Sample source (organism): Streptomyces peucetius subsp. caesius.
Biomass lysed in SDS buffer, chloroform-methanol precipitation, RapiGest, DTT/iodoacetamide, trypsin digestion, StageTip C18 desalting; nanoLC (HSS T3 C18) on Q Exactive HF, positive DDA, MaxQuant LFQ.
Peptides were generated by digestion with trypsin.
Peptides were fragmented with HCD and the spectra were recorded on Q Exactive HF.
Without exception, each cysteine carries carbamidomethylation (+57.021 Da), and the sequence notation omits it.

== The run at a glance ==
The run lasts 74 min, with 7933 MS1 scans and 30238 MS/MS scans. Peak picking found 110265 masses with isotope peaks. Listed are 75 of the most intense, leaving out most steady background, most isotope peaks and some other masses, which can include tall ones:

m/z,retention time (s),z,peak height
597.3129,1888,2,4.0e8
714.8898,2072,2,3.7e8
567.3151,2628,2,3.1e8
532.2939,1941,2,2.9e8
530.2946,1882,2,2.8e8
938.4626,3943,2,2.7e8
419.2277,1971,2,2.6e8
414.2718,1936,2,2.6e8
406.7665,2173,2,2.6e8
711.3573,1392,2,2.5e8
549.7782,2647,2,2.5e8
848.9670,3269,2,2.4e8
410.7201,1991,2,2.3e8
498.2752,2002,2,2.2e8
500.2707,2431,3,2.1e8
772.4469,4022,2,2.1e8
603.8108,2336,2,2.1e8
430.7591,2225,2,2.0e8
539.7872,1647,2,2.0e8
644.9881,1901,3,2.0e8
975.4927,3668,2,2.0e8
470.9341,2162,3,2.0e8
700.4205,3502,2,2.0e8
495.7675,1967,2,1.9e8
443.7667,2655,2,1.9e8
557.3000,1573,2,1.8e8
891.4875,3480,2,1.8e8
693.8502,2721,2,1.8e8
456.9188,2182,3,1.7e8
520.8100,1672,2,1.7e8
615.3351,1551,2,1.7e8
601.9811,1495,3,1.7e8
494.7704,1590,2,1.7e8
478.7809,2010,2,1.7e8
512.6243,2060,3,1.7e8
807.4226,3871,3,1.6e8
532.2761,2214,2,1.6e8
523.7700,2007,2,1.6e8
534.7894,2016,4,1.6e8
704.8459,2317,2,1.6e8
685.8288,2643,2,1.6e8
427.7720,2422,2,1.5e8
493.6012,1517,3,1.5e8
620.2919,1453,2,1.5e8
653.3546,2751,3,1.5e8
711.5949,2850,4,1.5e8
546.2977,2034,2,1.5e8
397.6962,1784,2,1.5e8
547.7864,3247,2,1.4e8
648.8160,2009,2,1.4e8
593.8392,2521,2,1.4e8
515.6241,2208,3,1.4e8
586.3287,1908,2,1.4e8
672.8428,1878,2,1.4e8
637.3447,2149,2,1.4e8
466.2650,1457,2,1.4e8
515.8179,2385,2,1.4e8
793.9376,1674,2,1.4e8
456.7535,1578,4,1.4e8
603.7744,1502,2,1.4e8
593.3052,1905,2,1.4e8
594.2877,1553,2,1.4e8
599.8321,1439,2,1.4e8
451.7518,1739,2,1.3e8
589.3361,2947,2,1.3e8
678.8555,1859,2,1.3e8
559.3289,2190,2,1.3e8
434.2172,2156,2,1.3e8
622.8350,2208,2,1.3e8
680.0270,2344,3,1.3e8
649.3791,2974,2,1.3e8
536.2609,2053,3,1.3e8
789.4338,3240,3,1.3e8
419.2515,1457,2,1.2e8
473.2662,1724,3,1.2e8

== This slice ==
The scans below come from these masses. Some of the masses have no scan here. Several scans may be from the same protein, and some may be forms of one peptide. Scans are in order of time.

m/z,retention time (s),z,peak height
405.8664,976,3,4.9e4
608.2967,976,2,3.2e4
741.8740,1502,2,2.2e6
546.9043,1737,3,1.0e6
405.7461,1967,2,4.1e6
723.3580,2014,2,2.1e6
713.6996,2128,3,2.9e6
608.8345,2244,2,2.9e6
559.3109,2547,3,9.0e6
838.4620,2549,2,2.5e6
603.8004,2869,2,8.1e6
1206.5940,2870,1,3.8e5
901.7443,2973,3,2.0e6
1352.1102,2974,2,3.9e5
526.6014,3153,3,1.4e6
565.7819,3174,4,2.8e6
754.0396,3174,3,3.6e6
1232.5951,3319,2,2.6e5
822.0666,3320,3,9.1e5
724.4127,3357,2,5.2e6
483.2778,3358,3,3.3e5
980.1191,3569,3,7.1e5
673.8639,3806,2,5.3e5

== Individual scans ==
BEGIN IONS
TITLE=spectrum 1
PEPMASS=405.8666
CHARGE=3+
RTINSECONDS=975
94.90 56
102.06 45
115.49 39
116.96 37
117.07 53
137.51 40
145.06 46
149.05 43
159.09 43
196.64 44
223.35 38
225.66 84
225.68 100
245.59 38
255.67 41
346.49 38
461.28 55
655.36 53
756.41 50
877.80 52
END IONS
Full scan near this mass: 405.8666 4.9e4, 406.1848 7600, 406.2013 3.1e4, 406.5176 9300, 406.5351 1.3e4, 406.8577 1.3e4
Fragment matches: 461.28: y4 | 655.36: y6 +GH | 756.41: y7 +T | 145.06: b2 +SG | 117.07: a2 | 102.06: imm E | 159.09: imm W
Possible identities: {"SGEWTGHTGKR": "90%"}

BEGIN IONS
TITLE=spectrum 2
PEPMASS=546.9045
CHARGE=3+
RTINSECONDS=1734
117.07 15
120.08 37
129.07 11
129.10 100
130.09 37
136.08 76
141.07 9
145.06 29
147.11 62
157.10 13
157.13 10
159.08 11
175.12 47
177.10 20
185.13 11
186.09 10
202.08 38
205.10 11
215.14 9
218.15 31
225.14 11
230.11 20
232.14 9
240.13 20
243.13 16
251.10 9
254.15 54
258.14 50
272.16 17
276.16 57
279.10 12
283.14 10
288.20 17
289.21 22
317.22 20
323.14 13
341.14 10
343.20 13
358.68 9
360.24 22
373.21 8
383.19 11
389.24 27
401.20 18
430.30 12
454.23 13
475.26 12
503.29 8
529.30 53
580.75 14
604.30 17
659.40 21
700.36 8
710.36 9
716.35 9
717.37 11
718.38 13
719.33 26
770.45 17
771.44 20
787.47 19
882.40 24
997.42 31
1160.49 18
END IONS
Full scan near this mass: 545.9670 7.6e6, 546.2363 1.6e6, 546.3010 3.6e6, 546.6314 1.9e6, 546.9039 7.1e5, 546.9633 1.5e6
Fragment matches: 175.12: y1 +R | 360.24: y3 +GK | 475.26: y4 +D | 604.30: y5 +E | 719.33: y6 +D | 882.40: y7 +Y | 997.42: y8 +D | 1160.49: y9 +Y | 580.75: y9++ | 145.06: b2 +SG | 202.08: b3 +G | 117.07: a2 | 186.09: internal-GGA | 120.08: imm F | 136.08: imm Y
Possible identities: {"SGGAGFYDYDEDGKR via the M+2 peak": "99%"}

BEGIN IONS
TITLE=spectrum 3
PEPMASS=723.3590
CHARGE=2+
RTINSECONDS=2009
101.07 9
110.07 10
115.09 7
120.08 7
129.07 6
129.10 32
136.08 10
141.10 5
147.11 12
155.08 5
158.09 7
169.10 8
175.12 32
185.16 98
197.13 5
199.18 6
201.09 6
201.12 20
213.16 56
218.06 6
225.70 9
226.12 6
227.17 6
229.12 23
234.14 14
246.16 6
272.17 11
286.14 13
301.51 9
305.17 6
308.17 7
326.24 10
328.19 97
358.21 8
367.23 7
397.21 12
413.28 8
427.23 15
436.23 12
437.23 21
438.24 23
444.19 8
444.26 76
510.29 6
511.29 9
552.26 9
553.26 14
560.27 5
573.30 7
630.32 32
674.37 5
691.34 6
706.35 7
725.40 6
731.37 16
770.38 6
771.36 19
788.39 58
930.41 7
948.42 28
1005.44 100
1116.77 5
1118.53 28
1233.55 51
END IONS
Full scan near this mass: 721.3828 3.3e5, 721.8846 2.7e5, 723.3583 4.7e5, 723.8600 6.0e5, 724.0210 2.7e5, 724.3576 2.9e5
Fragment matches: 175.12: y1 +R | 246.16: y2 +A | 444.26: y4 +PT | 573.30: y5 +E | 630.32: y6 +G | 731.37: y7 +T | 788.39: y8 +G | 948.42: y9 +C | 1005.44: y10 +G | 1118.53: y11 +L | 1233.55: y12 +D | 213.16: b2 +VI | 328.19: b3 +D | 158.09: y1-NH3 | 427.23: y4-NH3 | 770.38: y8-H2O | 771.36: y8-NH3 | 930.41: y9-H2O | 185.16: a2 | 201.12: internal-ID-CO | 218.06: internal-GC | 229.12: internal-ID | 286.14: internal-DLG
Possible identities: {"VIDLGCGTGEPTAR": "99%"}

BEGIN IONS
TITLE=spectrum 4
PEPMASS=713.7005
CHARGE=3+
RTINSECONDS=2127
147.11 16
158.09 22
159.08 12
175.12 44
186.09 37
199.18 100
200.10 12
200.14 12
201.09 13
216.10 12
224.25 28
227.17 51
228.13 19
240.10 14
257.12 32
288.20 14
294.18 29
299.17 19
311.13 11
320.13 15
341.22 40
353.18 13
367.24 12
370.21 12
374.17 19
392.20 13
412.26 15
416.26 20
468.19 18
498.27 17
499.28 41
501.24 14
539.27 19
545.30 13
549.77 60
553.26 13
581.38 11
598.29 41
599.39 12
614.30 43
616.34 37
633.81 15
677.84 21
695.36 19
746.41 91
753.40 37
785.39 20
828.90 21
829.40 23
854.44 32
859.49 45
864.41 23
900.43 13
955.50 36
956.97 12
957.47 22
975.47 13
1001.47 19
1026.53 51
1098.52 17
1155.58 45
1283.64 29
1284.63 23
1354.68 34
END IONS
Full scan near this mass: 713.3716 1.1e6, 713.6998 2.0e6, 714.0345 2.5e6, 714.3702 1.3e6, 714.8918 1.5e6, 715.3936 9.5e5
Fragment matches: 175.12: y1 +R | 288.20: y2 +L | 416.26: y3 +Q | 545.30: y4 +E | 616.34: y5 +A | 753.40: y6 +H | 854.44: y7 +T | 955.50: y8 +T | 1026.53: y9 +A | 1155.58: y10 +E | 1283.64: y11 +Q | 1354.68: y12 +A | 677.84: y12++ | 785.39: y14++ +SQ | 828.90: y15++ +S | 864.41: y16++ +A | 956.97: y18++ +NA | 227.17: b2 +LL | 341.22: b3 +N | 412.26: b4 +A | 158.09: y1-NH3 | 633.81: y11-NH3++ | 199.18: a2 | 159.08: internal-AS | 186.09: internal-NA | 200.10: internal-QA | 200.14: internal-LN-CO | 201.09: internal-EA | 216.10: internal-SQ | 228.13: internal-LN | 257.12: internal-NAA | 299.17: internal-LNA | 370.21: internal-LNAA | 374.17: internal-ASSQ | 829.40: y15++ M+1 | 957.47: y18++ M+1
Possible identities: {"LLNAASSQAQEATTHAEQLR": "99%"}

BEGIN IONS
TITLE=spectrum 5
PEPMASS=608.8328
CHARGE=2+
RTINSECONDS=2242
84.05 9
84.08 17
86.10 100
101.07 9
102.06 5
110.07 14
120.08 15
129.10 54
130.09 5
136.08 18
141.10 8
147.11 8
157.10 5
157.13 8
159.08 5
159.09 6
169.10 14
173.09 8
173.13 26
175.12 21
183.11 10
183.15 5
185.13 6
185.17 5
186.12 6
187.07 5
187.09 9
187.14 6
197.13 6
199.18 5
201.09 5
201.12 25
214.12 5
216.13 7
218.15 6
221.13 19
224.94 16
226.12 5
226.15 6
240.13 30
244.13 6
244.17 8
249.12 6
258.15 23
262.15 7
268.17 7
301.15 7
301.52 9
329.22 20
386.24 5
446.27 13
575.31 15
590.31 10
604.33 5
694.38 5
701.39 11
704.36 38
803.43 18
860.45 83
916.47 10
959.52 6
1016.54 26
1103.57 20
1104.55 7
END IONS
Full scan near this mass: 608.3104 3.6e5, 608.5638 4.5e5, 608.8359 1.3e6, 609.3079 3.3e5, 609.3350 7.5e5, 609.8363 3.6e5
Fragment matches: 175.12: y1 +R | 262.15: y2 +S | 446.27: y4 +AI | 575.31: y5 +E | 704.36: y6 +E | 803.43: y7 +V | 860.45: y8 +G | 959.52: y9 +V | 1016.54: y10 +G | 1103.57: y11 +S | 201.12: b2 +IS | 258.15: b3 +G | 183.11: b2-H2O | 240.13: b3-H2O | 173.13: a2 | 129.10: internal-GV-CO | 157.10: internal-GV | 157.13: internal-AI-CO | 173.09: internal-EA-CO | 185.13: internal-AI | 201.09: internal-EA | 214.12: internal-GVG | 226.12: internal-SGV-H2O | 244.13: internal-SGV | 301.15: internal-SGVG | 84.05: imm E-H2O | 86.10: imm L/I | 102.06: imm E
Possible identities: {"ISGVGVEEAISR": "99%"}

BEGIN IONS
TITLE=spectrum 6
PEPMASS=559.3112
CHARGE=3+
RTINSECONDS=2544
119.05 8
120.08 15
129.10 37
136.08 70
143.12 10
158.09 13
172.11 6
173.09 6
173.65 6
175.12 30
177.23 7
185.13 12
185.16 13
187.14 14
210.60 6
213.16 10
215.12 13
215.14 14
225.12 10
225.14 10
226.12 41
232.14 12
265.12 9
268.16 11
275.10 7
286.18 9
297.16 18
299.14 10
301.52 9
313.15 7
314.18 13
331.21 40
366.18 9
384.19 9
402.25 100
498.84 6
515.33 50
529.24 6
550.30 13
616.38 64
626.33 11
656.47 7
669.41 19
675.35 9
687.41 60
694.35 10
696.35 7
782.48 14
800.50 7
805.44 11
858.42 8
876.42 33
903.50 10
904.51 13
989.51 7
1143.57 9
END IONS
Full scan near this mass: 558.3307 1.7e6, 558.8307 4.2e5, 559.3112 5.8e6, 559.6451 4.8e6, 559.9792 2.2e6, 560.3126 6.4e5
Fragment matches: 175.12: y1 +R | 232.14: y2 +G | 331.21: y3 +V | 402.25: y4 +A | 515.33: y5 +L | 616.38: y6 +T | 687.41: y7 +A | 800.50: y8 +L | 626.33: b6 | 876.42: b8 +SY | 989.51: b9 +L | 158.09: y1-NH3 | 215.12: y2-NH3 | 314.18: y3-NH3 | 669.41: y7-H2O | 313.15: b3-NH3 | 858.42: b8-H2O | 1143.57: b11-H2O | 173.09: internal-AT | 185.13: internal-LA | 187.14: internal-TL-CO | 215.14: internal-TL | 226.12: internal-PQ | 268.16: internal-LAT-H2O | 286.18: internal-LAT | 297.16: internal-PQA | 384.19: internal-PQAS | 136.08: imm Y
Possible identities: {"SNKPQASYLATLAVGR": "99%"}
Protein: Aminopeptidase N (OGH68_32705, A0ABY6IFI5)

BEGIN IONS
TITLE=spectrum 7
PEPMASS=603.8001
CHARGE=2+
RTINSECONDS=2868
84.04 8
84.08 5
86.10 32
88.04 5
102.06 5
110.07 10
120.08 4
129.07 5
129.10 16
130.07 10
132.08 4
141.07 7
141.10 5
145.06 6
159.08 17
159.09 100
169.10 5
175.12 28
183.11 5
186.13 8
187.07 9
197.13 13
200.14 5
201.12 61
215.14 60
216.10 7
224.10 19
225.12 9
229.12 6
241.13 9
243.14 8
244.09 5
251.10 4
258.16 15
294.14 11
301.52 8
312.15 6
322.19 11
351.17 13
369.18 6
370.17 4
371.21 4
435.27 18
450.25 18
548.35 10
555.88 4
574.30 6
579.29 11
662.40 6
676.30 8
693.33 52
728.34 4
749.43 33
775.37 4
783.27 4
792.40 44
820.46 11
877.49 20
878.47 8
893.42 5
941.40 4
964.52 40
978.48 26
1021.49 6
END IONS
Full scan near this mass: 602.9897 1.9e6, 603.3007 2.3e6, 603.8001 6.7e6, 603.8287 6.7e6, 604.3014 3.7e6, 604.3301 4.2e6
Fragment matches: 175.12: y1 +R | 450.25: y4 +GFA | 579.29: y5 +E | 693.33: y6 +N | 792.40: y7 +V | 978.48: y8 +W | 229.12: b2 +DI | 676.30: y6-NH3 | 775.37: y7-NH3 | 88.04: a1 | 201.12: a2 | 159.08: internal-EG-CO | 187.07: internal-EG | 216.10: internal-NE-CO | 244.09: internal-NE | 84.04: imm E-H2O | 86.10: imm L/I | 102.06: imm E | 120.08: imm F | 159.09: imm W
Possible identities: {"DIWVNEGFAR": "99%"}
Protein: Aminopeptidase N (OGH68_32705, A0ABY6IFI5)
Apparently also in the isolation window: ELSGASNILFR (2+, m/z 603.83): 243.14: b2 | 322.19: y2 | 435.27: y3 | 548.35: y4 | 662.40: y5 | 749.43: y6 | 877.49: y8 | 964.52: y9

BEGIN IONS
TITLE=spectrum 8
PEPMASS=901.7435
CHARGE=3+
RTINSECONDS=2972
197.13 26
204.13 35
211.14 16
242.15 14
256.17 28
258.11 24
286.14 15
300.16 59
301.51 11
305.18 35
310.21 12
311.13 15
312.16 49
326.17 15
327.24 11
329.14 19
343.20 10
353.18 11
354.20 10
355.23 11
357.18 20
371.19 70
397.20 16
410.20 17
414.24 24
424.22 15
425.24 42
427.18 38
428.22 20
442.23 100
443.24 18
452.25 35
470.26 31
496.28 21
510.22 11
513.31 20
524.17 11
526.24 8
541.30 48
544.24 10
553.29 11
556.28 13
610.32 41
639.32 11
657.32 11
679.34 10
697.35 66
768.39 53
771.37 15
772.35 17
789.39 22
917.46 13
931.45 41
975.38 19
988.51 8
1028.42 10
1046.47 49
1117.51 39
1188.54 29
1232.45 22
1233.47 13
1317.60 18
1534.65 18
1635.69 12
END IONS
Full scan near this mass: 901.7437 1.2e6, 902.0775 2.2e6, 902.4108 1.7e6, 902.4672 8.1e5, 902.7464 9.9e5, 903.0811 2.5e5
Fragment matches: 204.13: y2 +GK | 305.18: y3 +T | 452.25: y4 +F | 553.29: y5 +T | 610.32: y6 +G | 697.35: y7 +S | 768.39: y8 +A | 931.45: y9 +Y | 1046.47: y10 +D | 1117.51: y11 +A | 1188.54: y12 +A | 1317.60: y13 +E | 1534.65: y15 +GC | 1635.69: y16 +T | 300.16: b3 +ADL | 371.19: b4 +A | 442.23: b5 +A | 541.30: b6 +V | 679.34: y7-H2O | 975.38: y19-NH3++ | 353.18: b4-H2O | 424.22: b5-H2O | 343.20: a4 | 414.24: a5 | 513.31: a6 | 197.13: internal-VP | 242.15: internal-AAV | 256.17: internal-LAA | 258.11: internal-AAD | 312.16: internal-PVD | 355.23: internal-LAAV | 427.18: internal-PVDD
Possible identities: {"ADLAAVPVDDTTGCEAADYASGTFTGK": "99%"}

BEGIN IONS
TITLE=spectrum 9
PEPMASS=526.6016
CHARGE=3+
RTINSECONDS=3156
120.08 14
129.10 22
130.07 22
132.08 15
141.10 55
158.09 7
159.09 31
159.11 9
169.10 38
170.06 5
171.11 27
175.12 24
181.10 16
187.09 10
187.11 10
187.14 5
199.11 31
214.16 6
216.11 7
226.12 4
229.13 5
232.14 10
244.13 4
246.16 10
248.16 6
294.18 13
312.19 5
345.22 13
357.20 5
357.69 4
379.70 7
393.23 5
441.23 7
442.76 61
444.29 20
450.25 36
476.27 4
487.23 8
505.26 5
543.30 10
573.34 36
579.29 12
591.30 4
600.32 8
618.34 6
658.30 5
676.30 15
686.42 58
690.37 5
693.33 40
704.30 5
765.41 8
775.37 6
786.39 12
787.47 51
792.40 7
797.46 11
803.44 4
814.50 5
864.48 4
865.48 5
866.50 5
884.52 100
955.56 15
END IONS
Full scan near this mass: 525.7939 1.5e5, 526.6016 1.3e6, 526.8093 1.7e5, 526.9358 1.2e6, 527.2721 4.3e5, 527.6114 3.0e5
Relative to scan 7, the neutral mass is about 371.20 Da heavier. Recurring here: scan 7's y1, y4, y5, y6 and y7. Moved by the same mass: that scan's b2 to 600.32 (b5 here).
Fragment matches: 175.12: y1 +R | 246.16: y2 +A | 393.23: y3 +F | 450.25: y4 +G | 579.29: y5 +E | 693.33: y6 +N | 792.40: y7 +V | 487.23: b4 | 600.32: b5 +I | 786.39: b6 +W | 158.09: y1-NH3 | 229.13: y2-NH3 | 676.30: y6-NH3 | 775.37: y7-NH3 | 216.11: a2 | 543.30: internal-WKDI | 120.08: imm F | 159.09: imm W
Possible identities: {"GWKDIWVNEGFAR": "99%"}
Protein: Aminopeptidase N (OGH68_32705, A0ABY6IFI5)

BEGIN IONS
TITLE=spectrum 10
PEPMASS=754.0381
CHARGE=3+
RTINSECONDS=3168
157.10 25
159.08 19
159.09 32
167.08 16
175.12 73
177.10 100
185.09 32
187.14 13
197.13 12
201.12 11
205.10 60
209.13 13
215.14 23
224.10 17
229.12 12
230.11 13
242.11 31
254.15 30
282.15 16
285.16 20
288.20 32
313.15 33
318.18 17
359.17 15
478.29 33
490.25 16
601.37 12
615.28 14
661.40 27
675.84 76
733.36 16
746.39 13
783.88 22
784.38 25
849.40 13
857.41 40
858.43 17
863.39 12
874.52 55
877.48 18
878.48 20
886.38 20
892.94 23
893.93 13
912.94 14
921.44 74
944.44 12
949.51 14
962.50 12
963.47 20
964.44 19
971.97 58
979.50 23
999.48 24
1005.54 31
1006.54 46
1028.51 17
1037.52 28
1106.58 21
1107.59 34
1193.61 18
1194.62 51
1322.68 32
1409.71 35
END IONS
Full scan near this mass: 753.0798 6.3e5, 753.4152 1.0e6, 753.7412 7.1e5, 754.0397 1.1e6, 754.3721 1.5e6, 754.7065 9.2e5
Fragment matches: 175.12: y1 +R | 478.29: y3 +FR | 979.50: y8 | 490.25: y8++ | 675.84: y12++ | 733.36: y13++ +D | 783.88: y14++ +T | 857.41: y15++ +F | 892.94: y16++ +A | 921.44: y17++ +G | 971.97: y18++ +T | 1028.51: y19++ +L | 205.10: b2 +GF | 318.18: b3 +L | 912.94: y17-NH3++ | 177.10: a2 | 159.08: internal-TG | 187.14: internal-LT-CO | 197.13: internal-LT-H2O | 201.12: internal-LS | 215.14: internal-LT | 229.12: internal-DL | 230.11: internal-TGA | 784.38: y14++ M+1
Possible identities: {"GFLTGAFTDAGKDLSEGDFRR": "99%"}

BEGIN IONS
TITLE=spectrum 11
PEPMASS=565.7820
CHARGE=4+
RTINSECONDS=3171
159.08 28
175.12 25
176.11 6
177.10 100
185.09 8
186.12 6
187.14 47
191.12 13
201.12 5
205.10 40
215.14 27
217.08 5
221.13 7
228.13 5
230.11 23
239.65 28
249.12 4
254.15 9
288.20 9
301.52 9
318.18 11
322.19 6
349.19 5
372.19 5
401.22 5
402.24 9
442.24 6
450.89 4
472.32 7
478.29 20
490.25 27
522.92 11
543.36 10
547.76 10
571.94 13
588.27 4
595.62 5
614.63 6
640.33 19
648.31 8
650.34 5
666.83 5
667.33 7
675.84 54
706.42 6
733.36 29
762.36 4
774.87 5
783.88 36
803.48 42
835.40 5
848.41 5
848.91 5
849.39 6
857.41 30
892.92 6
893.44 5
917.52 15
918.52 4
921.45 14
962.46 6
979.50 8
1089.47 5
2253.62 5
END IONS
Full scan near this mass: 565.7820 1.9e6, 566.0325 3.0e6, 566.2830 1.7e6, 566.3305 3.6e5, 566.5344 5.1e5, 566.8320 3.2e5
Same neutral mass as scan 10, in a different charge state and at about the same time. Shared peaks include that scan's y3, y8, y8++, y12++, y13++, y14++, y15++ and y17++.
Fragment matches: 175.12: y1 +R | 478.29: y3 +FR | 239.65: y3++ | 650.34: y5 +GD | 979.50: y8 +LSE | 490.25: y8++ | 547.76: y9++ +D | 640.33: y11++ +GK | 675.84: y12++ +A | 450.89: y12+++ | 733.36: y13++ +D | 783.88: y14++ +T | 522.92: y14+++ | 857.41: y15++ +F | 571.94: y15+++ | 595.62: y16+++ +A | 921.45: y17++ +G | 614.63: y17+++ | 648.31: y18+++ +T | 205.10: b2 +GF | 318.18: b3 +L | 848.41: y7-H2O | 849.39: y7-NH3 | 666.83: y12-H2O++ | 667.33: y12-NH3++ | 774.87: y14-H2O++ | 401.22: b4-H2O | 177.10: a2 | 159.08: internal-TG | 186.12: internal-GK | 201.12: internal-LS | 217.08: internal-TD | 221.13: internal-FT-CO | 230.11: internal-TGA | 249.12: internal-FT | 372.19: internal-DAGK
Possible identities: {"GFLTGAFTDAGKDLSEGDFRR": "99%"}
Apparently also in the isolation window: TLNPYAALLR (2+, m/z 566.33): 215.14: b2 | 288.20: y2 | 472.32: y4 | 543.36: y5 | 803.48: y7 | 917.52: y8

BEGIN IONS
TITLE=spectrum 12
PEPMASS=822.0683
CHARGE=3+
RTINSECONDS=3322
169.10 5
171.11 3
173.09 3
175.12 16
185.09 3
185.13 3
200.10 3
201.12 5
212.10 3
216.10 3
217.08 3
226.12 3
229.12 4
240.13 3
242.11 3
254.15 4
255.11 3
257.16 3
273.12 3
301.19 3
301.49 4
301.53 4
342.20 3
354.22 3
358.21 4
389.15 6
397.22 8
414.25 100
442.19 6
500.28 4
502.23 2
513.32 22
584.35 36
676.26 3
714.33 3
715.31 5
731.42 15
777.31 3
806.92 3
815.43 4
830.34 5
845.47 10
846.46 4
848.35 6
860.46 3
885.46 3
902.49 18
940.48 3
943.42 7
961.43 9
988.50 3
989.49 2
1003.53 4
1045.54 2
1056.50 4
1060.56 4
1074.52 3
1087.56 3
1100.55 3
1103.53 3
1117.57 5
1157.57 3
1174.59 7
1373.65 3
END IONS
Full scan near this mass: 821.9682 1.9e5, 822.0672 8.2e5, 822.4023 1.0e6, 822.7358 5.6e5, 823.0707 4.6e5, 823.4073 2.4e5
Fragment matches: 175.12: y1 +R | 414.25: y4 +PAA | 513.32: y5 +V | 257.16: y5++ | 584.35: y6 +A | 731.42: y7 +F | 845.47: y8 +N | 902.49: y9 +G | 1003.53: y10 +T | 1060.56: y11 +G | 1117.57: y12 +G | 173.09: b2 +AT | 848.35: b8 | 961.43: b9 +I | 1074.52: b10 +L | 397.22: y4-NH3 | 885.46: y9-NH3 | 1100.55: y12-NH3 | 1157.57: y13-NH3 | 1373.65: y15-NH3 | 212.10: b3-H2O | 442.19: b5-H2O | 715.31: b7-H2O | 830.34: b8-H2O | 943.42: b9-H2O | 1056.50: b10-H2O | 169.10: internal-PA | 171.11: internal-AV | 201.12: internal-LD-CO | 216.10: internal-TGG | 217.08: internal-DT | 229.12: internal-LD | 240.13: internal-PAA | 255.11: internal-TGN-H2O | 273.12: internal-TGN | 342.20: internal-LDI | 389.15: internal-CLD | 502.23: internal-CLDI
Possible identities: {"ATGTECLDILDTGGGTGNFAVPAAR": "99%"}

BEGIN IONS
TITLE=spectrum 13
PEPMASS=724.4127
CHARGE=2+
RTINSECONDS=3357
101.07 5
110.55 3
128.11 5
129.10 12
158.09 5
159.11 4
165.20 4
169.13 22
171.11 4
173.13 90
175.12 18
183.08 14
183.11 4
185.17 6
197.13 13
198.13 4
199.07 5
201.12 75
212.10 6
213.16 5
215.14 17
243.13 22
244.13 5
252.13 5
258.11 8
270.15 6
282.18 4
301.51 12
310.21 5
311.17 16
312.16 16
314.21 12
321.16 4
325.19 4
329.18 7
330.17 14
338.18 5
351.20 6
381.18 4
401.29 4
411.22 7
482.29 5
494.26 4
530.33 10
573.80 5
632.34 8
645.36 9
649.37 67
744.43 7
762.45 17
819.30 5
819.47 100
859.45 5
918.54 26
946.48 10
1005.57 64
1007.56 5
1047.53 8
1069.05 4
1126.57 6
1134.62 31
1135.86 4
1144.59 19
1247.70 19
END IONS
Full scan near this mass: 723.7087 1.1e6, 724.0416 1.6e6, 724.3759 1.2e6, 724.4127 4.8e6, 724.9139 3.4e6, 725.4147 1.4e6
Fragment matches: 175.12: y1 +R | 338.18: y2 +Y | 649.37: y5 +PLT | 762.45: y6 +L | 819.47: y7 +G | 918.54: y8 +V | 1005.57: y9 +S | 1134.62: y10 +E | 1247.70: y11 +L | 201.12: b2 +TV | 314.21: b3 +L | 158.09: y1-NH3 | 321.16: y2-NH3 | 632.34: y5-NH3 | 183.11: b2-H2O | 173.13: a2 | 171.11: internal-GL | 185.17: internal-VL-CO | 197.13: internal-LT-H2O | 213.16: internal-VL | 215.14: internal-LT | 243.13: internal-LE | 244.13: internal-SVG | 312.16: internal-LES-H2O | 330.17: internal-LES | 198.13: internal-LT-H2O M+1
Possible identities: {"TVLESVGLPLTYR": "99%"}
Apparently also in the isolation window: EAGVPVLNSSAPTSDVDELIR (3+, m/z 723.71): 258.11: b3 | 530.33: y4 | 645.36: y5 | 744.43: y6 | 859.45: y7 | 1047.53: y9 | 1144.59: y10

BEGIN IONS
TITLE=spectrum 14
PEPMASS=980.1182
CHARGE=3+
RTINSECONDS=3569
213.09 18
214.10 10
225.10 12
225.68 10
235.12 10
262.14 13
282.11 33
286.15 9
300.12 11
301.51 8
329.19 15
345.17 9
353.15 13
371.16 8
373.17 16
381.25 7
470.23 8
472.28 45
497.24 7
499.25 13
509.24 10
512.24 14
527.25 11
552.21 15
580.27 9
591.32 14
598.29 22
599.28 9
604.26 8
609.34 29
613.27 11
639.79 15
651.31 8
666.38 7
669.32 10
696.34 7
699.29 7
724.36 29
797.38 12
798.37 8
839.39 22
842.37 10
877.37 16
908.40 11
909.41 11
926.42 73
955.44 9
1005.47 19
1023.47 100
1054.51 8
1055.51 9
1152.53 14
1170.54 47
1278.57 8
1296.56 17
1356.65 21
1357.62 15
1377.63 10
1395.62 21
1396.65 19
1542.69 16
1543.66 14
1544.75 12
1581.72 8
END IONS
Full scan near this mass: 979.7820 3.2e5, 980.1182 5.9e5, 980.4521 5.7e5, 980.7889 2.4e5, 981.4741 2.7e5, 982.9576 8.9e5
Fragment matches: 262.14: y2 +DK | 472.28: y4 +PL | 609.34: y5 +H | 724.36: y6 +D | 839.39: y7 +N[+0.9840] | 512.24: y9++ +PS | 1170.54: y10 +F | 1542.69: y12 +WW | 371.16: b4 | 527.25: b6 +GV | 598.29: b7 +A | 669.32: b8 +A | 797.38: b9 +Q | 926.42: b10 +E | 1023.47: b11 +P | 1296.56: b14 +DSA | 1395.62: b15 +V | 1581.72: b16 +W | 591.32: y5-H2O | 1152.53: y10-H2O | 353.15: b4-H2O | 509.24: b6-H2O | 580.27: b7-H2O | 651.31: b8-H2O | 908.40: b10-H2O | 909.41: b10-NH3 | 1005.47: b11-H2O | 1278.57: b14-H2O | 1377.63: b15-H2O | 499.25: a6 | 213.09: internal-PD | 235.12: internal-HP | 282.11: internal-PDS-H2O | 300.12: internal-PDS | 345.17: internal-WW-CO | 373.17: internal-WW | 470.23: internal-PDSAV | 497.24: internal-PDGGVA | 552.21: internal-PSN[+0.9840]DH
Possible identities: {"TPDGGVAAQEPDSAVWWFPSN[+0.9840]DHPLDK via the M+1 peak": "90%"}
Protein: Aminopeptidase N (OGH68_32705, A0ABY6IFI5)

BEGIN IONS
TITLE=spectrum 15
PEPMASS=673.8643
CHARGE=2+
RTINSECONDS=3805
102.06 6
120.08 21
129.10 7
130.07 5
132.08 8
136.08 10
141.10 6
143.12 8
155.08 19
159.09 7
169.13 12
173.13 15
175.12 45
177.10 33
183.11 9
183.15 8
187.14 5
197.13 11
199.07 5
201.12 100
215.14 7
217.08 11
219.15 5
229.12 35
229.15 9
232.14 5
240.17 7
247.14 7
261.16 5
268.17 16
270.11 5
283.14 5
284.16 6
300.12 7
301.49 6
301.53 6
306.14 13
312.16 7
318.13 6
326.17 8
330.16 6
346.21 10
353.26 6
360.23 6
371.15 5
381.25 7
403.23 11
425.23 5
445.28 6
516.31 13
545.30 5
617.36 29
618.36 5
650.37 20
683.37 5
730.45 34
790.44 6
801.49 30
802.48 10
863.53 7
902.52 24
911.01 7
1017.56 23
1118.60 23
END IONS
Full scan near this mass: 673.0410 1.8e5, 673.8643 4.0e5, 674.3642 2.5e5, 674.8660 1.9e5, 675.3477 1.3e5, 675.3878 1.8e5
Fragment matches: 175.12: y1 +R | 403.23: y3 +LD | 516.31: y4 +L | 617.36: y5 +T | 730.45: y6 +L | 801.49: y7 +A | 902.52: y8 +T | 1017.56: y9 +D | 1118.60: y10 +T | 229.12: b2 +DL | 330.16: b3 +T | 312.16: b3-H2O | 201.12: a2 | 187.14: internal-LT-CO | 197.13: internal-LT-H2O | 199.07: internal-TD-H2O | 215.14: internal-LT | 217.08: internal-TD | 300.12: internal-TDT-H2O | 318.13: internal-TDT
Possible identities: {"DLTDTALTLLDR": "99%"}

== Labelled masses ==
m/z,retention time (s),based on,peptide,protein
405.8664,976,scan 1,SGEWTGHTGKR,-
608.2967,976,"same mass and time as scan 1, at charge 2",SGEWTGHTGKR,-
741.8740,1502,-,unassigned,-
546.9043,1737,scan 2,SGGAGFYDYDEDGKR via the M+2 peak,-
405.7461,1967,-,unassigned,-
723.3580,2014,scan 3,VIDLGCGTGEPTAR,-
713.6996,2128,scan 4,LLNAASSQAQEATTHAEQLR,-
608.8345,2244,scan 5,ISGVGVEEAISR,-
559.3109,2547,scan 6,SNKPQASYLATLAVGR,Aminopeptidase N (A0ABY6IFI5)
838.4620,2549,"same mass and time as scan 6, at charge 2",SNKPQASYLATLAVGR,Aminopeptidase N (A0ABY6IFI5)
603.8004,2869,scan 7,DIWVNEGFAR,Aminopeptidase N (A0ABY6IFI5)
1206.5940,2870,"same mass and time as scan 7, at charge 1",DIWVNEGFAR,Aminopeptidase N (A0ABY6IFI5)
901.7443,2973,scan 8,ADLAAVPVDDTTGCEAADYASGTFTGK,-
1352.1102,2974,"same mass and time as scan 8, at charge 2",ADLAAVPVDDTTGCEAADYASGTFTGK,-
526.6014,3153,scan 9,GWKDIWVNEGFAR,Aminopeptidase N (A0ABY6IFI5)
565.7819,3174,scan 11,GFLTGAFTDAGKDLSEGDFRR,-
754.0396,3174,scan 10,GFLTGAFTDAGKDLSEGDFRR,-
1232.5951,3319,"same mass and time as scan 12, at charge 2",ATGTECLDILDTGGGTGNFAVPAAR,-
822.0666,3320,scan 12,ATGTECLDILDTGGGTGNFAVPAAR,-
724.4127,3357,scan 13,TVLESVGLPLTYR,-
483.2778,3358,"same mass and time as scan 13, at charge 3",TVLESVGLPLTYR,-
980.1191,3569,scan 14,TPDGGVAAQEPDSAVWWFPSN[+0.9840]DHPLDK via the M+1 peak,Aminopeptidase N (A0ABY6IFI5)
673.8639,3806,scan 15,DLTDTALTLLDR,-

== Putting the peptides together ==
- Scans 6, 7, 9 and 14: 4 peptides of Aminopeptidase N (OGH68_32705, A0ABY6IFI5). These scans cover residues 147-173, 210-225 and 332-344 of its 506 residues.